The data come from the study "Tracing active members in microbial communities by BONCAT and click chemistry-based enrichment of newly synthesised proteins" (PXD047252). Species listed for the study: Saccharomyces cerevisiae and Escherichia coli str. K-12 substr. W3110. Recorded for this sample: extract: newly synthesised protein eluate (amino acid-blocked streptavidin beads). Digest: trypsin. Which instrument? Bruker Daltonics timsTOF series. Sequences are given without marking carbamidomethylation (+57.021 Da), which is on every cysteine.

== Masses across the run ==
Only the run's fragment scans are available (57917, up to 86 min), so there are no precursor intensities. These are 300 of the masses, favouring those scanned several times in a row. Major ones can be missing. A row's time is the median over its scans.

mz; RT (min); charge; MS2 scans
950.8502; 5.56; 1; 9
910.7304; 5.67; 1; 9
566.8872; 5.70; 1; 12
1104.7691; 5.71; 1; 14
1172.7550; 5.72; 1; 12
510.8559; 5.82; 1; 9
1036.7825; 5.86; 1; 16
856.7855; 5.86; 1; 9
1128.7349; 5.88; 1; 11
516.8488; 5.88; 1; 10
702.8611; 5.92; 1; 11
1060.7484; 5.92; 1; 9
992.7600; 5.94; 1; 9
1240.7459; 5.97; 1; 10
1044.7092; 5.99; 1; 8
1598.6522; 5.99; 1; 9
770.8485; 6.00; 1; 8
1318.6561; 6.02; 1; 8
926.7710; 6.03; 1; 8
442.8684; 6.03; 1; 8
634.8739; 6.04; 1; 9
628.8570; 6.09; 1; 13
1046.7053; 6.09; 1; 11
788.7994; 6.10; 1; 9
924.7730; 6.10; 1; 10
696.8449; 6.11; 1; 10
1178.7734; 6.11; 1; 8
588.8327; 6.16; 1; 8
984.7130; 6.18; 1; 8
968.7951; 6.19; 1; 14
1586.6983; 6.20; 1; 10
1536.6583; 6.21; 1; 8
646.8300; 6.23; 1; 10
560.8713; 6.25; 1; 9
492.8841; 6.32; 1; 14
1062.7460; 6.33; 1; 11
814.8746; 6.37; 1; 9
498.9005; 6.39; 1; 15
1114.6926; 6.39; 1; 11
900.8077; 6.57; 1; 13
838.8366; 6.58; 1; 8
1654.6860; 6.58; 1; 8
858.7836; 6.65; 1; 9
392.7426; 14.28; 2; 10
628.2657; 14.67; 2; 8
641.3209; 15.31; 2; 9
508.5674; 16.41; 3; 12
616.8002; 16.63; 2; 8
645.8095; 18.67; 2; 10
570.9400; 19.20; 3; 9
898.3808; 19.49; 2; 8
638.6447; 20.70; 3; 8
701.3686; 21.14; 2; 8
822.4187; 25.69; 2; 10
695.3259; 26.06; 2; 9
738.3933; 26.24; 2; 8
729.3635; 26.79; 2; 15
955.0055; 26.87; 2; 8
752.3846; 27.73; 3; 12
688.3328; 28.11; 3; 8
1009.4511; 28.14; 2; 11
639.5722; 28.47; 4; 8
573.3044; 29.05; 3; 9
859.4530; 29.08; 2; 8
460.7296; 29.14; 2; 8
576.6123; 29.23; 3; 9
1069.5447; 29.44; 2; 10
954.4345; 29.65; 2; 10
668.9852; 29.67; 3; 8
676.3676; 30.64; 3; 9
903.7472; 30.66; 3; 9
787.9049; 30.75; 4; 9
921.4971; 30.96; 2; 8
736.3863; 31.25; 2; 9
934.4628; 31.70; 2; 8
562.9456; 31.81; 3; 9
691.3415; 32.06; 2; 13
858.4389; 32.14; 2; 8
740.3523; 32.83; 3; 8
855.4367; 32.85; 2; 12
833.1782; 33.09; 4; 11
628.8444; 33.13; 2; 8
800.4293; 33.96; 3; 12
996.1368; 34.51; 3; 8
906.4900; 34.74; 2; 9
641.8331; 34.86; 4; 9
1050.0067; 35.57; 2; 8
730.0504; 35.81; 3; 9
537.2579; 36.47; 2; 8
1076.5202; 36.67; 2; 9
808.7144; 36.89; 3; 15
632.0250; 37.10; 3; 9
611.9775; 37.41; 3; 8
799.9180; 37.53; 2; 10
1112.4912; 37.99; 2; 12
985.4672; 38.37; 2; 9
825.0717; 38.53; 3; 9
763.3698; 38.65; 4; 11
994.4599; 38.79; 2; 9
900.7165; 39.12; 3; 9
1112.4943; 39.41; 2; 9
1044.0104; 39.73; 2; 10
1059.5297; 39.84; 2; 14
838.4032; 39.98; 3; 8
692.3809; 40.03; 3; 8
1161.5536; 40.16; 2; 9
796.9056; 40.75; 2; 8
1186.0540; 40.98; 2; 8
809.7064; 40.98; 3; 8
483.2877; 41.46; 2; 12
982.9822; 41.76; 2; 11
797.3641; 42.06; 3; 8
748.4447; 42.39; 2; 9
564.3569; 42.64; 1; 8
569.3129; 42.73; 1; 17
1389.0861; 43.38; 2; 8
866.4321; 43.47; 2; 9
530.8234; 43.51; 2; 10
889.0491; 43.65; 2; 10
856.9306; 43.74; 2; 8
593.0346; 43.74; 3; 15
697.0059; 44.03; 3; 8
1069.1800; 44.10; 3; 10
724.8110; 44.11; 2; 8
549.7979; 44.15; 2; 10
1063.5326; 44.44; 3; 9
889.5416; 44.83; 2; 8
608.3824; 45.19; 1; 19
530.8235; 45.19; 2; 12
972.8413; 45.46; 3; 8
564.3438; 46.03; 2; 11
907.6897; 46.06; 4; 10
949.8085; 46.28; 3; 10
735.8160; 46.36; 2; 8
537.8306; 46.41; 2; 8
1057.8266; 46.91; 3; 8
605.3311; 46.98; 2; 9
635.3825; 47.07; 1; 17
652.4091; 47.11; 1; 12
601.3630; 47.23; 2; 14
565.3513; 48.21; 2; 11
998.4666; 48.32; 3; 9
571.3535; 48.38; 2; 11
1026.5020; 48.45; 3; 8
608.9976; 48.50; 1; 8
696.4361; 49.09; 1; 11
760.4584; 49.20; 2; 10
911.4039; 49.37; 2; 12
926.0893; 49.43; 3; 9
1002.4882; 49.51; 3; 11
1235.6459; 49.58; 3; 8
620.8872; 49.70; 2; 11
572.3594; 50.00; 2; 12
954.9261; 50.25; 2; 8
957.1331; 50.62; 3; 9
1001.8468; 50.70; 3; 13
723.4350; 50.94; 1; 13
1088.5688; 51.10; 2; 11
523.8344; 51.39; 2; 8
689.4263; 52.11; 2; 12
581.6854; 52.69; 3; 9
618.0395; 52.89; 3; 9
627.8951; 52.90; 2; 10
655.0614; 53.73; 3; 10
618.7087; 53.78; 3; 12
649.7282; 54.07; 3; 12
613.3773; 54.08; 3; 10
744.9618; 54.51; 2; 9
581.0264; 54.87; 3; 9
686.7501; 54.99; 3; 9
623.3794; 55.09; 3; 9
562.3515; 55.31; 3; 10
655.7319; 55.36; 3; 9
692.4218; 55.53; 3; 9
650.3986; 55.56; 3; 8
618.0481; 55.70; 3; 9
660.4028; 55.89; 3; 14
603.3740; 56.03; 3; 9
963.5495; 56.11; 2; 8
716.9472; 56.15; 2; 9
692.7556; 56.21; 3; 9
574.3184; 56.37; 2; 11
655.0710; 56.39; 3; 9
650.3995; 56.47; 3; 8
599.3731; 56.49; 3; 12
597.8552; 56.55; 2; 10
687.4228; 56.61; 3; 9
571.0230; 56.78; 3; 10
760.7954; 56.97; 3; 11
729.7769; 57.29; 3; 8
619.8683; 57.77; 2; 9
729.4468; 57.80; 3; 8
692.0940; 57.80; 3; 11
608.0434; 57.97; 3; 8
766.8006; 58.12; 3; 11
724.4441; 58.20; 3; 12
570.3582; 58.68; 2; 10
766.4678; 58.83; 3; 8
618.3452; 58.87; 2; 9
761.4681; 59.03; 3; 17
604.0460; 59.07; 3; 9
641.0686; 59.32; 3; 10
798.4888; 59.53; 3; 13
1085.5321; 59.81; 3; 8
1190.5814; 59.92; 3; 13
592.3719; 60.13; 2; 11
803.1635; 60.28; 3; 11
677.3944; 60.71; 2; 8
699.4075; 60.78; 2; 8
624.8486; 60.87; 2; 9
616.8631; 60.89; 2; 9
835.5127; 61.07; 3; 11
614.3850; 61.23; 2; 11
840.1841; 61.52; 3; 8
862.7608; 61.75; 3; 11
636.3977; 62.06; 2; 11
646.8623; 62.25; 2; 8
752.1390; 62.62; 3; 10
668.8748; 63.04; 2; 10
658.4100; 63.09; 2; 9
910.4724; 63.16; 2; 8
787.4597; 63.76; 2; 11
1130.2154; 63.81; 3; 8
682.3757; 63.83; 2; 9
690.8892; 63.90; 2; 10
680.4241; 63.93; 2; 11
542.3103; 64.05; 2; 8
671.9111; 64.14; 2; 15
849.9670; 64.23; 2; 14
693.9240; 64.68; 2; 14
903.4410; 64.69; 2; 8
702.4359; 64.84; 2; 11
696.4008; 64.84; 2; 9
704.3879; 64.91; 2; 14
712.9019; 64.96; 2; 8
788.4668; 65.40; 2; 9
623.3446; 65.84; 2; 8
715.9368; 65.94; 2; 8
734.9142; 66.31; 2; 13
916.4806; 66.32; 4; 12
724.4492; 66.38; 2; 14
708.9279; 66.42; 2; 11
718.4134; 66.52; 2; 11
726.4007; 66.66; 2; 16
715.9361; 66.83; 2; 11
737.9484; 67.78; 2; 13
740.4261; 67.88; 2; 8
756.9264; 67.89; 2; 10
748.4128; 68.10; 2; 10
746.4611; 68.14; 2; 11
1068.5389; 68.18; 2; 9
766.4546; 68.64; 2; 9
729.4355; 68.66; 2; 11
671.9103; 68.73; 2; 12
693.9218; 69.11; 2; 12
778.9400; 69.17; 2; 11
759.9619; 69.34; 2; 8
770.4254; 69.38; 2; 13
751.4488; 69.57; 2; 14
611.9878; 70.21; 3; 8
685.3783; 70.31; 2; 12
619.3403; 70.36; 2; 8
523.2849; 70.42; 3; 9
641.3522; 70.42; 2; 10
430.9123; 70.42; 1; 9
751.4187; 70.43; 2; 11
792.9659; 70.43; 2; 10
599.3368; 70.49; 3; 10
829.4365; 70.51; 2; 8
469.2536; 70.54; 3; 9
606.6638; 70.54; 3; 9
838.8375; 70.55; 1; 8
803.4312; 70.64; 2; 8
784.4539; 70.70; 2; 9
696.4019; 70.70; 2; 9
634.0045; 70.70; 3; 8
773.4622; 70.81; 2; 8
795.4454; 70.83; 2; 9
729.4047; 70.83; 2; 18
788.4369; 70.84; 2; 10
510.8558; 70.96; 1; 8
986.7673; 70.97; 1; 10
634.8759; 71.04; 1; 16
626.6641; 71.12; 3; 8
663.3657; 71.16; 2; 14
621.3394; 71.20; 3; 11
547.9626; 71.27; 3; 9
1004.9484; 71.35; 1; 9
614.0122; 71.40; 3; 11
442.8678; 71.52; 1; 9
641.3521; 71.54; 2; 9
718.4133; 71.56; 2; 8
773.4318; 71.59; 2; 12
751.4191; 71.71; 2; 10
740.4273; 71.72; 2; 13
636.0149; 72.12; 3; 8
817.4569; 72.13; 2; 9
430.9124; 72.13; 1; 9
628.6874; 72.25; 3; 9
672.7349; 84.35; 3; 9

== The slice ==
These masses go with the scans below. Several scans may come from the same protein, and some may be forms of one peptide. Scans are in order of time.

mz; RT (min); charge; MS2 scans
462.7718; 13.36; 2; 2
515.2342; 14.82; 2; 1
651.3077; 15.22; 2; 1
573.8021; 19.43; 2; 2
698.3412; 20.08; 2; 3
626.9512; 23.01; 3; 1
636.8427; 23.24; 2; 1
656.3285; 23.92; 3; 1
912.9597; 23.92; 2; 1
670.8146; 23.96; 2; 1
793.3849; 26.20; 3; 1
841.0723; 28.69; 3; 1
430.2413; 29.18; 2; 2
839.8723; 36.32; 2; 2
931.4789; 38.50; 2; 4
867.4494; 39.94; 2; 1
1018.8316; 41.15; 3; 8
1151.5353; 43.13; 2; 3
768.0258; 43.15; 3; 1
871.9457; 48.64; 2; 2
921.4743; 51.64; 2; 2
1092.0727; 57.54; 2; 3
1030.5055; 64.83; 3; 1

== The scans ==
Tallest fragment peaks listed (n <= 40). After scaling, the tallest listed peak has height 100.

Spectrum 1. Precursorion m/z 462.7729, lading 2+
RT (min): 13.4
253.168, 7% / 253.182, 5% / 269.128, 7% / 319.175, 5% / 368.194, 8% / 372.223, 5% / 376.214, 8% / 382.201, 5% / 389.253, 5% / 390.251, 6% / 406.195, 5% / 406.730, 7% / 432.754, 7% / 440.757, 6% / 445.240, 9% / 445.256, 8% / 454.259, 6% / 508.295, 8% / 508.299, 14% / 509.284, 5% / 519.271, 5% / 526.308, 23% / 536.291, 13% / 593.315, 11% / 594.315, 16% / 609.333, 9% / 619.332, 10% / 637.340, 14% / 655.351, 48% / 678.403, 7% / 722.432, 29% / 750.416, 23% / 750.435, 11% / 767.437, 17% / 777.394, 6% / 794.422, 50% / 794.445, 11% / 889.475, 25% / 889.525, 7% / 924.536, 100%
Peptide call: IREHTLR (confident, 99%)
Protein: Threonine--tRNA ligase (thrS, Q8XE27)
Ions assigned: 389.253 is y3; 526.308 is y4; 655.351 is y5; 536.291 is b4; 637.340 is b5; 319.175 is b5²⁺; 750.435 is b6; 372.223 is y3-NH3; 508.299 is y4-H2O; 509.284 is y4-NH3; 794.422 is y6-NH3; 253.168 is b2-NH3; 382.201 is b3-NH3; 519.271 is b4-NH3; 619.332 is b5-H2O; 722.432 is a6; 454.259 is prec-NH3²⁺; 924.536 is prec

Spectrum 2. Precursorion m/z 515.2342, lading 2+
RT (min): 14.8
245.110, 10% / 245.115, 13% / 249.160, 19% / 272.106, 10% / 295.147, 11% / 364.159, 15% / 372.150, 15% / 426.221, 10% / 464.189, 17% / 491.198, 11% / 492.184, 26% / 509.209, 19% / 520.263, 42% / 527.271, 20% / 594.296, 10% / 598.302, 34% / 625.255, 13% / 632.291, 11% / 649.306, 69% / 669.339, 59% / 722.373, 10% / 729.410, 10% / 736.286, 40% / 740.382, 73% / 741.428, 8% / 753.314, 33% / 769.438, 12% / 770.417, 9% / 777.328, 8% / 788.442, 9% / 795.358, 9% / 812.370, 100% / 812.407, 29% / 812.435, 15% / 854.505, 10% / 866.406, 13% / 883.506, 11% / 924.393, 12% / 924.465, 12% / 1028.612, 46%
Peptide call: YLQSESM(ox)R (likely, 70%)
Protein: Pore and endoplasmic reticulum protein of 33 kDa (PER33, Q12144, Saccharomyces cerevisiae), if the peptide is right
Ions assigned: 625.255 is y5; 753.314 is y6; 866.406 is y7; 736.286 is y6-NH3; 249.160 is a2

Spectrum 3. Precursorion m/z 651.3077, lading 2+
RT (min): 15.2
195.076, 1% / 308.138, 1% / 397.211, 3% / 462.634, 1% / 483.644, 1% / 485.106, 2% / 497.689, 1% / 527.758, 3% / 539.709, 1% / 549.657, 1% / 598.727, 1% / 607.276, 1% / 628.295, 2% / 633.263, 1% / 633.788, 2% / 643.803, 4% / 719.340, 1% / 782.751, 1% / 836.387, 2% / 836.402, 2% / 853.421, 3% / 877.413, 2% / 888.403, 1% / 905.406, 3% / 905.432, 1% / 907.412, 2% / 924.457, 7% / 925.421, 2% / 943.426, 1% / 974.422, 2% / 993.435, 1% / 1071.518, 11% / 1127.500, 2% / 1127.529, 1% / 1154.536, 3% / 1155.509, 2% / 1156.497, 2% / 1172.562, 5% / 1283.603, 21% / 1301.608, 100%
Peptide call: ETFANRGESYK (confident, 99%)
Protein: Threonine--tRNA ligase (thrS, Q8XE27)
Ions assigned: 397.211 is y3; 853.421 is y7; 924.457 is y8; 1071.518 is y9; 1172.562 is y10; 719.340 is b6; 905.406 is b8; 1155.509 is b10; 836.387 is y7-NH3; 907.412 is y8-NH3; 527.758 is y9-NH3²⁺; 1154.536 is y10-H2O; 974.422 is b9-H2O; 877.413 is a8; 1301.608 is prec

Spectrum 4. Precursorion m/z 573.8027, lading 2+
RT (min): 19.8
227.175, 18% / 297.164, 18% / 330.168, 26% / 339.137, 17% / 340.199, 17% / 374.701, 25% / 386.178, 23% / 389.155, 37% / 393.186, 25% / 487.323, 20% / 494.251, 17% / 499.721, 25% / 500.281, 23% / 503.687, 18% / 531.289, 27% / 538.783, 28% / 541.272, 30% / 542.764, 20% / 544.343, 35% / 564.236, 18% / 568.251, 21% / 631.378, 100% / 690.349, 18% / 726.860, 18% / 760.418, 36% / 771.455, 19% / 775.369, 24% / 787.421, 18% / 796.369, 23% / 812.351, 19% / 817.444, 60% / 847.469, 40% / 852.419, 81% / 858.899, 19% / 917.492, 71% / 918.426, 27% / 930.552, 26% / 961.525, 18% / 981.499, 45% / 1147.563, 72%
Peptide call: EVTGESGAGLVK (probable, 90%)
Protein: Nucleoid-associated protein YbaB (ybaB, P0A8B7)
Ions assigned: 487.323 is y5; 544.343 is y6; 631.378 is y7; 760.418 is y8; 817.444 is y9; 330.168 is b3; 500.281 is y11-H2O²⁺

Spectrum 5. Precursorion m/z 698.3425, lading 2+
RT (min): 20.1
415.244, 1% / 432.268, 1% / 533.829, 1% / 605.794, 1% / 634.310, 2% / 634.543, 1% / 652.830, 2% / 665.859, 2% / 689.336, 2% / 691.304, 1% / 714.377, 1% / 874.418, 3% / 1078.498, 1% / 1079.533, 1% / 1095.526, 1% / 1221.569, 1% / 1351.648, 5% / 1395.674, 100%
Peptide call: GATAGFGECITRR (probable, 90%)
Protein: NADP-dependent 3-hydroxy acid dehydrogenase YdfG (ydfG, Q8X505)
Ions assigned: 432.268 is y3; 1095.526 is y9; 634.310 is y11²⁺; 691.304 is b8; 1221.569 is b12; 415.244 is y3-NH3; 874.418 is y7-NH3; 689.336 is prec-H2O²⁺; 1395.674 is prec

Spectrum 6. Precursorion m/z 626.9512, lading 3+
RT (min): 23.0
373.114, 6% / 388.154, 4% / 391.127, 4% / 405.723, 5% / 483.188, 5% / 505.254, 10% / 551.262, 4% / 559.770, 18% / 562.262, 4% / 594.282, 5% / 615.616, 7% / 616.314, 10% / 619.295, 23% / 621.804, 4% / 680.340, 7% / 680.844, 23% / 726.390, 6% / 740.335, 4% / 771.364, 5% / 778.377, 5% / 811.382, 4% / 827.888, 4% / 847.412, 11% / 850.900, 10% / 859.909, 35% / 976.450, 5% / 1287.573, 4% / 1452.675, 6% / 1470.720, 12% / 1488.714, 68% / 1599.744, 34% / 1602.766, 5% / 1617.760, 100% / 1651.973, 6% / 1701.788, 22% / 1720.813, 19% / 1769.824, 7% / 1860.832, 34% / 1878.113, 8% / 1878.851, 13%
Peptide call: CTEEQIRDEVNGCIR (confident, 99%)
Protein: Threonine--tRNA ligase (thrS, Q8XE27)
Ions assigned: 505.254 is y4; 619.295 is y5; 847.412 is y7; 559.770 is y9²⁺; 616.314 is y10²⁺; 680.340 is y11²⁺; 1488.714 is y12; 1617.760 is y13; 859.909 is y14²⁺; 391.127 is b3; 551.262 is y9-NH3²⁺; 1470.720 is y12-H2O; 1599.744 is y13-H2O; 1701.788 is y14-NH3; 850.900 is y14-H2O²⁺; 373.114 is b3-H2O

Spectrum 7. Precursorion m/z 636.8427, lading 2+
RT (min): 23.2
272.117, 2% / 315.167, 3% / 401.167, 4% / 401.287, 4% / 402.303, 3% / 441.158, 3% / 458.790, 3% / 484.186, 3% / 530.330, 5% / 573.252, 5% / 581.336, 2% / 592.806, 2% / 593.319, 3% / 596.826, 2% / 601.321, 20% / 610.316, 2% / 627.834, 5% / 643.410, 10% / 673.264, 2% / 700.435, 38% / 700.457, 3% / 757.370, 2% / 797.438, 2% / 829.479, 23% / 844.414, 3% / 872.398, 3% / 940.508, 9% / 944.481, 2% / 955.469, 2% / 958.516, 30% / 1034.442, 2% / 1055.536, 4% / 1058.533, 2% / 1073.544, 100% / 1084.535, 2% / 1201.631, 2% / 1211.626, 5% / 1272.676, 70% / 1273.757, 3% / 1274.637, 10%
Peptide call: AKDEEGLEIIR (confident, 99%)
Protein: Threonine--tRNA ligase (thrS, Q8XE27)
Ions assigned: 401.287 is y3; 530.330 is y4; 643.410 is y5; 700.435 is y6; 829.479 is y7; 958.516 is y8; 1073.544 is y9; 1201.631 is y10; 601.321 is y10²⁺; 315.167 is b3; 573.252 is b5; 872.398 is b8; 940.508 is y8-H2O; 1055.536 is y9-H2O; 592.806 is y10-NH3²⁺; 627.834 is prec-H2O²⁺; 1272.676 is prec

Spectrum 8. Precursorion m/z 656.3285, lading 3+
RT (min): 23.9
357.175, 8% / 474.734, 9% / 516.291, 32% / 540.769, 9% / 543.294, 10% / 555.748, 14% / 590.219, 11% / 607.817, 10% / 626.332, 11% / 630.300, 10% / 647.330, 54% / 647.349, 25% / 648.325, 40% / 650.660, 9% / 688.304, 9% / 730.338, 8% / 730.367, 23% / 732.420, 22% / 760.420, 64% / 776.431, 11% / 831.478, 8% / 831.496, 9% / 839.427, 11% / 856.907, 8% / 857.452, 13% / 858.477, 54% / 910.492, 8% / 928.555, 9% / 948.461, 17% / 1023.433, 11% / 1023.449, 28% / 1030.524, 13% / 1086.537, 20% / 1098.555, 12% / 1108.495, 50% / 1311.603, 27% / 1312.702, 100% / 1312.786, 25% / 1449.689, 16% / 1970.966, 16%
Peptide call: RVPYMLVCGDKEVESGK (probable, 90%)
Protein: Threonine--tRNA ligase (thrS, Q8XE27)
Ions assigned: 648.325 is y6; 948.461 is y9; 474.734 is y9²⁺; 1108.495 is y10; 516.291 is b4; 647.330 is b5; 760.420 is b6; 630.300 is b5-NH3; 732.420 is a6; 650.660 is prec-NH3³⁺

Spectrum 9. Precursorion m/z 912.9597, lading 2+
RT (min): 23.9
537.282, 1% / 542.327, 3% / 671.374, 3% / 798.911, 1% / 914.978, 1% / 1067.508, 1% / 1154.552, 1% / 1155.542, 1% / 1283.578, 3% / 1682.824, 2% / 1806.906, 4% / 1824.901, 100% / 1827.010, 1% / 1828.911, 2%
Peptide call: AASAKIESSVESQFSAGR (probable, 90%)
Protein: Small ribosomal subunit protein eS8A (RPS8A, P0CX39, Saccharomyces cerevisiae)
Ions assigned: 537.282 is y5; 1067.508 is y10; 1154.552 is y11; 1283.578 is y12; 1682.824 is y16; 542.327 is b6; 671.374 is b7; 1824.901 is prec

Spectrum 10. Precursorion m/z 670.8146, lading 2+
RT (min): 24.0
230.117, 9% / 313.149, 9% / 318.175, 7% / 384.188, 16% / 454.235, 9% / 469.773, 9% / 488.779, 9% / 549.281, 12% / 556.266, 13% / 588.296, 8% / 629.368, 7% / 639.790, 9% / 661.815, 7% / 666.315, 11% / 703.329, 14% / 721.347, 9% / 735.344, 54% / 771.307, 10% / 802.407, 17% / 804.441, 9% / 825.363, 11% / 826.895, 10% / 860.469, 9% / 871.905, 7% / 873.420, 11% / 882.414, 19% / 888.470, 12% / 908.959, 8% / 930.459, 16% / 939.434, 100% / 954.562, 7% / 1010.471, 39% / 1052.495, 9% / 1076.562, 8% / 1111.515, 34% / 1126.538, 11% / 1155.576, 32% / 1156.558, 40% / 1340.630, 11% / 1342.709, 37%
Peptide call: TGATAGFGECITR (confident, 99%)
Protein: NADP-dependent 3-hydroxy acid dehydrogenase YdfG (ydfG, Q8X505)
Ions assigned: 549.281 is y4; 735.344 is y6; 882.414 is y7; 939.434 is y8; 1010.471 is y9; 1111.515 is y10; 556.266 is y10²⁺; 313.149 is b4-H2O; 384.188 is b5-H2O; 661.815 is prec-H2O²⁺; 1340.630 is prec

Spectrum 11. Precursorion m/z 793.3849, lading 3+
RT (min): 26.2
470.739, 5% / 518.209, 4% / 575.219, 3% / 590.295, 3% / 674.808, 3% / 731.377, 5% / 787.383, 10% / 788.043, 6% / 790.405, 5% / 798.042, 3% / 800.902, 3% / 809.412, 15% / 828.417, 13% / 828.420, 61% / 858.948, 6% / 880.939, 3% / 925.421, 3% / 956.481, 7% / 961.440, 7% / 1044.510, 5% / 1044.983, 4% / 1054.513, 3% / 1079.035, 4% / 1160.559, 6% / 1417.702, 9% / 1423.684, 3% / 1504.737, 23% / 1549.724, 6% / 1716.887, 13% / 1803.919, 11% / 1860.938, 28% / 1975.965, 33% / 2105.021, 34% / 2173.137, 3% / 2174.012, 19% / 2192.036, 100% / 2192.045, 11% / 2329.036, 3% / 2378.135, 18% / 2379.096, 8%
Peptide call: SVSEDGSVLSKEGFQPTETQPR (confident, 99%)
Protein: 6-phosphogluconolactonase (pgl, Q8X926)
Ions assigned: 828.420 is y7; 956.481 is y8; 1160.559 is y10; 1417.702 is y12; 1504.737 is y13; 809.412 is y14²⁺; 1716.887 is y15; 858.948 is y15²⁺; 1803.919 is y16; 1860.938 is y17; 1975.965 is y18; 2105.021 is y19; 2192.045 is y20; 518.209 is b5; 961.440 is b10; 800.902 is y14-NH3²⁺; 2174.012 is y20-H2O; 1044.983 is b20-H2O²⁺; 787.383 is prec-H2O³⁺; 2378.135 is prec

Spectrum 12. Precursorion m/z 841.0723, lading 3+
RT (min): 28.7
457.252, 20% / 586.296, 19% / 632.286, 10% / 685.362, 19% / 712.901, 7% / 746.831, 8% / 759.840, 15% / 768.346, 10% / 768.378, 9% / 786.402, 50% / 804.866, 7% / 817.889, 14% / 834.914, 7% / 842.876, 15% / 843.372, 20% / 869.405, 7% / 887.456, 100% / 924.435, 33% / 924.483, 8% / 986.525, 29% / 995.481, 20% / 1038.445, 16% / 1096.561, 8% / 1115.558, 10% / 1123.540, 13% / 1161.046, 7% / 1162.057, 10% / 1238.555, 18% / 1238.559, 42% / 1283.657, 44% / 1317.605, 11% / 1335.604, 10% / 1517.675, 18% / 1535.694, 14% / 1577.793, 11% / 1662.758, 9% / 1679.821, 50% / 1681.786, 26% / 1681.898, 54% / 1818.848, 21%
Peptide call: TVSDDGHLVAQDPAEVTTVEGAGPR (confident, 99%)
Protein: 6-phosphogluconolactonase (pgl, Q8X926)
Ions assigned: 457.252 is y5; 586.296 is y6; 685.362 is y7; 786.402 is y8; 887.456 is y9; 986.525 is y10; 1115.558 is y11; 1283.657 is y13; 1161.046 is y23²⁺; 924.435 is b9; 995.481 is b10; 1123.540 is b11; 1238.559 is b12; 1335.604 is b13; 1535.694 is b15; 768.346 is b15²⁺; 817.889 is b16²⁺; 1679.821 is y17-NH3; 1317.605 is b13-H2O; 1517.675 is b15-H2O; 759.840 is b15-NH3²⁺; 1818.848 is b18-H2O

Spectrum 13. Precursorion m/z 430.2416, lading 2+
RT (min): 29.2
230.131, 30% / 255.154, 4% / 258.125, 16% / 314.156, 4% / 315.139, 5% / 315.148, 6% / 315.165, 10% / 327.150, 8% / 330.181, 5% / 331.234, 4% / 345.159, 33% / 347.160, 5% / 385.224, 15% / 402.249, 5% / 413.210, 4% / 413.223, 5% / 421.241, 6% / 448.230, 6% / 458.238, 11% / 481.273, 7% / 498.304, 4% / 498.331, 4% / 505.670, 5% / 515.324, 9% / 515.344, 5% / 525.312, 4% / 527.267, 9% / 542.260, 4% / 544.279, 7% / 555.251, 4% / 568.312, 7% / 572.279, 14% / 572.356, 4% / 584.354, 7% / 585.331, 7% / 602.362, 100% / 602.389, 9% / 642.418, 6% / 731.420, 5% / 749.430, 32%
Peptide call: no confident match

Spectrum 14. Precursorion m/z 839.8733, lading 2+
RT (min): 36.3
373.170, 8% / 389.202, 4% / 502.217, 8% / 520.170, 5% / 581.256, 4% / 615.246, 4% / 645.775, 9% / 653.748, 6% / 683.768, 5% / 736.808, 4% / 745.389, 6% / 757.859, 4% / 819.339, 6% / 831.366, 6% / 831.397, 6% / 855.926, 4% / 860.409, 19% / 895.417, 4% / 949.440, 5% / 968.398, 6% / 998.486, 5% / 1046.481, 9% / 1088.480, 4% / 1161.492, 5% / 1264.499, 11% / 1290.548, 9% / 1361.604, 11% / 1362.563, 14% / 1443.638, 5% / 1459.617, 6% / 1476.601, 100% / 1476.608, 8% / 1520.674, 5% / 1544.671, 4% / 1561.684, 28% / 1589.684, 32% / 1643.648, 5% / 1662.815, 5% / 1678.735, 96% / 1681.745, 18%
Peptide call: IGSDEMWDRAEADLA (confident, 99%)
Protein: Threonine--tRNA ligase (thrS, Q8XE27)
Ions assigned: 389.202 is y4; 745.389 is y7; 860.409 is y8; 1046.481 is y9; 373.170 is b4; 502.217 is b5; 819.339 is b7; 1161.492 is b10; 581.256 is b10²⁺; 1290.548 is b11; 645.775 is b11²⁺; 1361.604 is b12; 1476.608 is b13; 1589.684 is b14; 615.246 is b6-H2O; 831.366 is prec-NH3²⁺; 1678.735 is prec

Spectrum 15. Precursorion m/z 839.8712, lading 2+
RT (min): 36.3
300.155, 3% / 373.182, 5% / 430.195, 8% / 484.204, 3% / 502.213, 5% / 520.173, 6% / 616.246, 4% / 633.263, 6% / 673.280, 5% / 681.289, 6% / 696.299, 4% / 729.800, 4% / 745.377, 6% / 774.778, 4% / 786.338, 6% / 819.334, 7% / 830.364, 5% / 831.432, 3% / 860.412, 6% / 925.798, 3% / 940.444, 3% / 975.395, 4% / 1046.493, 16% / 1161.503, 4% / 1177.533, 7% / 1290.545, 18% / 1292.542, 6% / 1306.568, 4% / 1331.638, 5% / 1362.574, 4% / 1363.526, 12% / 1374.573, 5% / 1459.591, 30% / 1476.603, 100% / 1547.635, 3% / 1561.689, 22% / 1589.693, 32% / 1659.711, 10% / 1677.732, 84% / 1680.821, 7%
The same precursor as scan 14 and at about the same time. Recurring here: scan 14's b7, b10, b11, b13, b14, y7, y8 and y9.
Peptide call: IGSDEMWDRAEADLA (confident, 99%)
Protein: Threonine--tRNA ligase (thrS, Q8XE27)
Ions assigned: 745.377 is y7; 860.412 is y8; 1046.493 is y9; 1177.533 is y10; 1306.568 is y11; 502.213 is b5; 633.263 is b6; 819.334 is b7; 1161.503 is b10; 1290.545 is b11; 681.289 is b12²⁺; 1476.603 is b13; 1589.693 is b14; 300.155 is y3-H2O; 1547.635 is y14-H2O; 484.204 is b5-H2O; 1459.591 is b13-NH3; 729.800 is b13-H2O²⁺; 786.338 is b14-H2O²⁺; 1561.689 is a14

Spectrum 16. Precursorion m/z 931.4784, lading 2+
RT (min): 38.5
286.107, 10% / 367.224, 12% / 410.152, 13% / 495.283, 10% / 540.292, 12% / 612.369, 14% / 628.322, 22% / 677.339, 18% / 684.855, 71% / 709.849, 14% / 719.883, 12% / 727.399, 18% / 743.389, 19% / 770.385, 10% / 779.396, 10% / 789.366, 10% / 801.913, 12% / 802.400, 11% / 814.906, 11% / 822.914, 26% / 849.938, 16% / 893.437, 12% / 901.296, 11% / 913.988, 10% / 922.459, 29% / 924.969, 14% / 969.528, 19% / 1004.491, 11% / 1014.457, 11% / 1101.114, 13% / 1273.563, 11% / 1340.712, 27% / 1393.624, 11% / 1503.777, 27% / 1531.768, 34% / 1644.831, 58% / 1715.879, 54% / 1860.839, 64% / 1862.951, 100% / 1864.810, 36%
Peptide call: LQELKDELGDNLYIAQ (confident, 99%)
Protein: NADP-dependent 3-hydroxy acid dehydrogenase YdfG (ydfG, Q8X505)
Ions assigned: 893.437 is y8; 612.369 is b5; 727.399 is b6; 969.528 is b8; 628.322 is b11²⁺; 684.855 is b12²⁺; 1531.768 is b13; 1644.831 is b14; 822.914 is b14²⁺; 1715.879 is b15; 801.913 is y14-H2O²⁺; 802.400 is y14-NH3²⁺; 849.938 is b15-NH3²⁺; 1503.777 is a13; 922.459 is prec-H2O²⁺

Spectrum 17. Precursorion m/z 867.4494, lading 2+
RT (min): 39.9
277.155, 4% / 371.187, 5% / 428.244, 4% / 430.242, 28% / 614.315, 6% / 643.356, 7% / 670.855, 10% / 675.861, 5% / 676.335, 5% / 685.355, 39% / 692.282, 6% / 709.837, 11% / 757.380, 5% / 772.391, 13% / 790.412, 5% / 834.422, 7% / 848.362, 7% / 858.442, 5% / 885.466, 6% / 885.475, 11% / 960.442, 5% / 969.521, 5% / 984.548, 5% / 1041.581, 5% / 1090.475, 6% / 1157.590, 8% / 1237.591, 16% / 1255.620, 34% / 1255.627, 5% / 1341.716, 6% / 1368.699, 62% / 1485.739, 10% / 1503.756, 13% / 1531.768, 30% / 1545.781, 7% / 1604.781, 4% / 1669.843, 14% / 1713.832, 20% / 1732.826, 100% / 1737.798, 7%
Peptide call: LQELKDELGDNLYIA (likely, 65%)
Protein: NADP-dependent 3-hydroxy acid dehydrogenase YdfG (ydfG, Q8X505), if the peptide is right
Ions assigned: 371.187 is b3; 969.521 is b8; 1255.620 is b11; 1368.699 is b12; 1531.768 is b13; 1237.591 is b11-H2O; 675.861 is b12-H2O²⁺; 676.335 is b12-NH3²⁺; 757.380 is b13-H2O²⁺; 858.442 is prec-H2O²⁺

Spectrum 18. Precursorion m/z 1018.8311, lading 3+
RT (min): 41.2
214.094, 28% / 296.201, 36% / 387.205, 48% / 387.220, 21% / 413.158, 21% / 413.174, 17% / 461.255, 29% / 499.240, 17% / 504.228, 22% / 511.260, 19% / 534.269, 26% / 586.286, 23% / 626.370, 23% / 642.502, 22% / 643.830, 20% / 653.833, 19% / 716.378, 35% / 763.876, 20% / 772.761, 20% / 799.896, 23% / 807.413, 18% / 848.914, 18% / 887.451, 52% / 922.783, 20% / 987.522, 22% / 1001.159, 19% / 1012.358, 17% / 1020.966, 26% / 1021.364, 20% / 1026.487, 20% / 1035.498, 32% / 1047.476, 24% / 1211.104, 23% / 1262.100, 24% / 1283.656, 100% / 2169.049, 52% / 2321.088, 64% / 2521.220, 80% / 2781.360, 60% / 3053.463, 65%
Relative to scan 12, this peptide measures about 533.28 Da heavier. The peaks in common include scan 12's y6, y9 and y13.
Peptide call: ICLFTVSDDGHLVAQDPAEVTTVEGAGPR (probable, 90%)
Protein: 6-phosphogluconolactonase (pgl, Q8X926)
Ions assigned: 586.286 is y6; 887.451 is y9; 1283.656 is y13; 763.876 is y15²⁺; 848.914 is y17²⁺; 2321.088 is y23; 2521.220 is y25; 2781.360 is y27; 387.205 is b3; 534.269 is b4; 716.378 is b6-H2O; 1026.487 is b19-NH3²⁺

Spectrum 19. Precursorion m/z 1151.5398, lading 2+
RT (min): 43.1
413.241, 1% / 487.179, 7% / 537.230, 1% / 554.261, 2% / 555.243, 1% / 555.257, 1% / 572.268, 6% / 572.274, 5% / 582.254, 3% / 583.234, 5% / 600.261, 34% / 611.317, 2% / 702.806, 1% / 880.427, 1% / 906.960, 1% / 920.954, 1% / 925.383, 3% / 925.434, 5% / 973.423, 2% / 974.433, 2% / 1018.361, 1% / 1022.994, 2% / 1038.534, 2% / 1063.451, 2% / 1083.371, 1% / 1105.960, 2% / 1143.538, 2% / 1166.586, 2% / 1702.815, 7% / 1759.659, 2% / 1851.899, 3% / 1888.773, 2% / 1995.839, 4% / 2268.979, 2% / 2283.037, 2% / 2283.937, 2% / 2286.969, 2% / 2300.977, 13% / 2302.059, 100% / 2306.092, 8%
Peptide call: EENNIPFEYQLGEGAFYGPK (probable, 90%)
Protein: Threonine--tRNA ligase (thrS, Q8XE27)
Ions assigned: 611.317 is y5; 925.434 is y9; 1038.534 is y10; 1166.586 is y11; 1702.815 is y15; 487.179 is b4; 600.261 is b5; 973.423 is b8; 582.254 is b5-H2O; 583.234 is b5-NH3; 572.268 is a5; 2302.059 is prec; 974.433 is b8 iso1

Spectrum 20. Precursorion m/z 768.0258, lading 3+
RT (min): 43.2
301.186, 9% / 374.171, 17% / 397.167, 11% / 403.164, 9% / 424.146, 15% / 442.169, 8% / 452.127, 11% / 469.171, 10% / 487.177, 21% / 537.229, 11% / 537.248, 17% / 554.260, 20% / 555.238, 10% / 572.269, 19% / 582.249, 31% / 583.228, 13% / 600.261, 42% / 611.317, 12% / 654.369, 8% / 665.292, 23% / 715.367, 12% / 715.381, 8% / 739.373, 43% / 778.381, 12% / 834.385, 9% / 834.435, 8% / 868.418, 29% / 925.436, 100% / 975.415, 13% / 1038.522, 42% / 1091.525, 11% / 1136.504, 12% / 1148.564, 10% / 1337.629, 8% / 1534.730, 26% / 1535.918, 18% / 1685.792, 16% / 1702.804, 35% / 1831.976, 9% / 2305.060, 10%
The same neutral mass as scan 19, at another charge and at about the same time. Shared peaks include that scan's b4, b5, y5, y9, y10 and y15.
Peptide call: EENNIPFEYQLGEGAFYGPK (probable, 90%)
Protein: Threonine--tRNA ligase (thrS, Q8XE27)
Ions assigned: 301.186 is y3; 611.317 is y5; 739.373 is y7; 868.418 is y8; 925.436 is y9; 1038.522 is y10; 1702.804 is y15; 487.177 is b4; 600.261 is b5; 1148.564 is y11-H2O; 1685.792 is y15-NH3; 469.171 is b4-H2O; 582.249 is b5-H2O; 583.228 is b5-NH3; 572.269 is a5; 374.171 is internal-PFE; 537.229 is internal-PFEY; 665.292 is internal-PFEYQ

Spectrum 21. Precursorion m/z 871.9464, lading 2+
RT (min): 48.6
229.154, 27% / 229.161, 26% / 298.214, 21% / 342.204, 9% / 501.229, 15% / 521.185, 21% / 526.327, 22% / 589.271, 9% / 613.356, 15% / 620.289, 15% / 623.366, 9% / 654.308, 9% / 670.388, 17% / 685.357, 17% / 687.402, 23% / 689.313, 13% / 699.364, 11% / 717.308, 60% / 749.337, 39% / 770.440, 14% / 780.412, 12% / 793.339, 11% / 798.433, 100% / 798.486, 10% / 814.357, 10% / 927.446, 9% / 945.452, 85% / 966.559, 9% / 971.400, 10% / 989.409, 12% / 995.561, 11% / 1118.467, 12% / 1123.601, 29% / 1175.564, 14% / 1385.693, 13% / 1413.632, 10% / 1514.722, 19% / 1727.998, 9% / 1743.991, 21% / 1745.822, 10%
Peptide call: AILVESGQPVEFDEPL (confident, 99%)
Protein: Biotin carboxyl carrier protein of acetyl-CoA carboxylase (accB, P0ABE0)
Ions assigned: 229.154 is y2; 620.289 is y5; 749.337 is y6; 945.452 is y8; 298.214 is b3; 526.327 is b5; 613.356 is b6; 670.388 is b7; 798.433 is b8; 1123.601 is b11; 1385.693 is b13; 1514.722 is b14; 927.446 is y8-H2O; 780.412 is b8-H2O; 770.440 is a8; 342.204 is internal-LVE; 521.185 is internal-EFDE; 717.308 is internal-PVEFDE

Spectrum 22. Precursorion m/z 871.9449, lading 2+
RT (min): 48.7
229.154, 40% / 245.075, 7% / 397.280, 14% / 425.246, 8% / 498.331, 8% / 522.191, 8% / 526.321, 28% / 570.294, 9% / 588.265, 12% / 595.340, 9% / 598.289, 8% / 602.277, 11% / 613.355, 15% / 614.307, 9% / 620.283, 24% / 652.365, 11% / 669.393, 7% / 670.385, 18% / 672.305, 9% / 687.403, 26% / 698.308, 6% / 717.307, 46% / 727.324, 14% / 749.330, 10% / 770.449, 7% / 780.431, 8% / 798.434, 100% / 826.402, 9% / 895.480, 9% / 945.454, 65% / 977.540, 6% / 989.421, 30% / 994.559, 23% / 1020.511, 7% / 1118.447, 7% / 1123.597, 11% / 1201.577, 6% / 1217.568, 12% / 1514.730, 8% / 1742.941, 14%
Same precursor as scan 21 and at about the same time. Recurring here: that scan's b7, b8, b11, b14, y2, y5, y6 and y8.
Peptide call: AILVESGQPVEFDEPL (confident, 99%)
Protein: Biotin carboxyl carrier protein of acetyl-CoA carboxylase (accB, P0ABE0)
Ions assigned: 229.154 is y2; 620.283 is y5; 749.330 is y6; 945.454 is y8; 1217.568 is y11; 397.280 is b4; 526.321 is b5; 613.355 is b6; 670.385 is b7; 798.434 is b8; 895.480 is b9; 994.559 is b10; 1123.597 is b11; 1514.730 is b14; 602.277 is y5-H2O; 595.340 is b6-H2O; 652.365 is b7-H2O; 780.431 is b8-H2O; 977.540 is b10-NH3; 498.331 is a5; 245.075 is internal-DE; 588.265 is internal-PVEFD; 717.307 is internal-PVEFDE

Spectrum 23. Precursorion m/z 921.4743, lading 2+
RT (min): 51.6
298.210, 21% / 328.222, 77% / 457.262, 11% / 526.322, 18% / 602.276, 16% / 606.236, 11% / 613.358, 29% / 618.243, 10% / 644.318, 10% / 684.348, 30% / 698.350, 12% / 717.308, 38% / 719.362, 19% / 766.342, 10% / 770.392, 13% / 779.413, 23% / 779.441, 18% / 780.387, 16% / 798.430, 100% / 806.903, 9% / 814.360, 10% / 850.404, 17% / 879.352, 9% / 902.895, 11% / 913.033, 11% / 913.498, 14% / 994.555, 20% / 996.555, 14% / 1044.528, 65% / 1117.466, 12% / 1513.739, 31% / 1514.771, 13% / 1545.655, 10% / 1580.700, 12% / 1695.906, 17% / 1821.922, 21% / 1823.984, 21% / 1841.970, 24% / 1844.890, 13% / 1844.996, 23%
Compared with scan 21, this peptide measures about 99.06 Da heavier. The peaks in common include scan 21's b3, b5, b6 and b8. Moved by the same mass: scan 21's y5 to 719.362 (y6 here), y8 to 1044.528 (y9 here).
Peptide call: AILVESGQPVEFDEPLV (confident, 99%)
Protein: Biotin carboxyl carrier protein of acetyl-CoA carboxylase (accB, P0ABE0)
Ions assigned: 328.222 is y3; 457.262 is y4; 719.362 is y6; 1044.528 is y9; 298.210 is b3; 526.322 is b5; 613.358 is b6; 798.430 is b8; 994.555 is b10; 717.308 is internal-PVEFDE

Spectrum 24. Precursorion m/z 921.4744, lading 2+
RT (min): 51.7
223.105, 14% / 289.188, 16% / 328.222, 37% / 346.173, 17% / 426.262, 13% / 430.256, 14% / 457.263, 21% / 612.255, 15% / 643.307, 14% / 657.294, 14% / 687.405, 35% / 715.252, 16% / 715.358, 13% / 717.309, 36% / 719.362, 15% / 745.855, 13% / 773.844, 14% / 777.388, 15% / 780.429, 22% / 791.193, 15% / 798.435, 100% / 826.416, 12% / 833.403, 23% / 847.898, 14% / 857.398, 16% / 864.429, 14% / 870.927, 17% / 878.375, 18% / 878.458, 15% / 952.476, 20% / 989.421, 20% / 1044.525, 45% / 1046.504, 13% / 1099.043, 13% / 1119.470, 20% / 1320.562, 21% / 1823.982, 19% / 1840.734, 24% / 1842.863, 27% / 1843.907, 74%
The same precursor as scan 23 and at about the same time. Shared peaks include that scan's b8, y3, y4, y6 and y9.
Peptide call: AILVESGQPVEFDEPLV (probable, 90%)
Protein: Biotin carboxyl carrier protein of acetyl-CoA carboxylase (accB, P0ABE0)
Ions assigned: 328.222 is y3; 457.263 is y4; 719.362 is y6; 1044.525 is y9; 798.435 is b8; 780.429 is b8-H2O; 878.458 is b9-NH3; 717.309 is internal-PVEFDE

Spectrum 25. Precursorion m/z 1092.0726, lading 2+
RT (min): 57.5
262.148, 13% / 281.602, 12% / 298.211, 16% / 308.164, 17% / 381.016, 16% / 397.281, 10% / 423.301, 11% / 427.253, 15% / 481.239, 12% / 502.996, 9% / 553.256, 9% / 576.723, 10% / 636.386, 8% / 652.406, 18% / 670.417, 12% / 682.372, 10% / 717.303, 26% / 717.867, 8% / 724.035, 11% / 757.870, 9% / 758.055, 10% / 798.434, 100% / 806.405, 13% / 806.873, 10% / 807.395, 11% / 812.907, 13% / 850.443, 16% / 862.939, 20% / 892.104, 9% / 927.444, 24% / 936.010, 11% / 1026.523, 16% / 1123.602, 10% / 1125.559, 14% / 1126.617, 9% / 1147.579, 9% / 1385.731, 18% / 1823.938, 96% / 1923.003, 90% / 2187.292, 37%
Against scan 23, the neutral mass is about 341.20 Da heavier. Shared peaks include scan 23's b3 and b8. Moved by the same mass: that scan's y9 to 1385.731 (y12 here).
Peptide call: AILVESGQPVEFDEPLVVIE (probable, 90%)
Protein: Biotin carboxyl carrier protein of acetyl-CoA carboxylase (accB, P0ABE0)
Ions assigned: 1385.731 is y12; 298.211 is b3; 397.281 is b4; 798.434 is b8; 1123.602 is b11; 1823.938 is b17; 1923.003 is b18; 717.303 is internal-PVEFDE

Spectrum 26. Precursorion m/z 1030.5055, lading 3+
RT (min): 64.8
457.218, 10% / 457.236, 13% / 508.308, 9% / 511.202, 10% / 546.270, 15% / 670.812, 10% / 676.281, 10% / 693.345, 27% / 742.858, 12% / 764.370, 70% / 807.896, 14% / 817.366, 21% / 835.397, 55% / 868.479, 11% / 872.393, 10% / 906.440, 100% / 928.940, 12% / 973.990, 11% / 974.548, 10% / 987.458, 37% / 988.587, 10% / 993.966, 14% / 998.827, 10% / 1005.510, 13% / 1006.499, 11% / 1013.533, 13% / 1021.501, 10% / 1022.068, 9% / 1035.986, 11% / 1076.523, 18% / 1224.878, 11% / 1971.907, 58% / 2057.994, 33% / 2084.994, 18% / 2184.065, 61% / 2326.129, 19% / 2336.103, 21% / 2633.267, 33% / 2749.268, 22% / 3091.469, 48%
Peptide call: VEIDPSLLEDDKEMLEDLVAAAFNDAAR (probable, 90%)
Protein: Nucleoid-associated protein YbaB (ybaB, P0A8B7)
Ions assigned: 546.270 is y5; 764.370 is y7; 835.397 is y8; 906.440 is y9; 1005.510 is y10; 2336.103 is y21; 2633.267 is y24; 457.236 is b4; 807.896 is b14²⁺; 928.940 is b16²⁺; 1971.907 is b17; 2084.994 is b18; 2184.065 is b19; 2326.129 is b21

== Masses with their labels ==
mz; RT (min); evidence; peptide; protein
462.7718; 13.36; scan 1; IREHTLR; thrS
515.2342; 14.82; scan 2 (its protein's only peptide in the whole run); YLQSESM(ox)R (uncertain); PER33, if the peptide is right (rests on one peptide)
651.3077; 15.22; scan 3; ETFANRGESYK; thrS
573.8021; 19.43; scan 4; EVTGESGAGLVK; ybaB
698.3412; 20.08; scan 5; GATAGFGECITRR; ydfG
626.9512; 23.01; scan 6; CTEEQIRDEVNGCIR; thrS
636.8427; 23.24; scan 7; AKDEEGLEIIR; thrS
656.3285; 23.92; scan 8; RVPYMLVCGDKEVESGK; thrS
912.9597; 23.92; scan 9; AASAKIESSVESQFSAGR; RPS8A
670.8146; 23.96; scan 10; TGATAGFGECITR; ydfG
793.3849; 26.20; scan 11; SVSEDGSVLSKEGFQPTETQPR; pgl
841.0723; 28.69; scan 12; TVSDDGHLVAQDPAEVTTVEGAGPR; pgl
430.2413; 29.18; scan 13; unlabelled; -
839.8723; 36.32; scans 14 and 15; IGSDEMWDRAEADLA; thrS
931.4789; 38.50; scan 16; LQELKDELGDNLYIAQ; ydfG
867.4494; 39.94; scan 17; LQELKDELGDNLYIA (uncertain); ydfG, if the peptide is right
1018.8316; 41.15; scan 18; ICLFTVSDDGHLVAQDPAEVTTVEGAGPR; pgl
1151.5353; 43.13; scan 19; EENNIPFEYQLGEGAFYGPK; thrS
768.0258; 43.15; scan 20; EENNIPFEYQLGEGAFYGPK; thrS
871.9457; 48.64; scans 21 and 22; AILVESGQPVEFDEPL; accB
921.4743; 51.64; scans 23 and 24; AILVESGQPVEFDEPLV; accB
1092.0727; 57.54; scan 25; AILVESGQPVEFDEPLVVIE; accB
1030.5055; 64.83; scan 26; VEIDPSLLEDDKEMLEDLVAAAFNDAAR; ybaB

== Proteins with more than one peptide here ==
- Scans 1, 3, 6, 7, 8, 14, 15, 19 and 20: 7 peptides of Threonine--tRNA ligase (thrS, Q8XE27). These scans cover residues 62-72, 146-156, 388-402, 428-442, 446-465 and 582-605 of its 642 residues.
- Scans 4 and 26: 2 peptides of Nucleoid-associated protein YbaB (ybaB, P0A8B7). These scans cover residues 32-43 and 55-82 of its 109 residues.
- Scans 5, 10 and 16: 3 peptides of NADP-dependent 3-hydroxy acid dehydrogenase YdfG (ydfG, Q8X505). These scans cover residues 6-19 and 37-52 of its 248 residues. Scan 17 may belong here too.
- Scans 11, 12 and 18: 3 peptides of 6-phosphogluconolactonase (pgl, Q8X926). These scans cover residues 151-179 and 257-278 of its 331 residues.
- Scans 21, 22, 23, 24 and 25: 3 peptides of Biotin carboxyl carrier protein of acetyl-CoA carboxylase (accB, P0ABE0). These scans cover residues 137-156 of its 156 residues.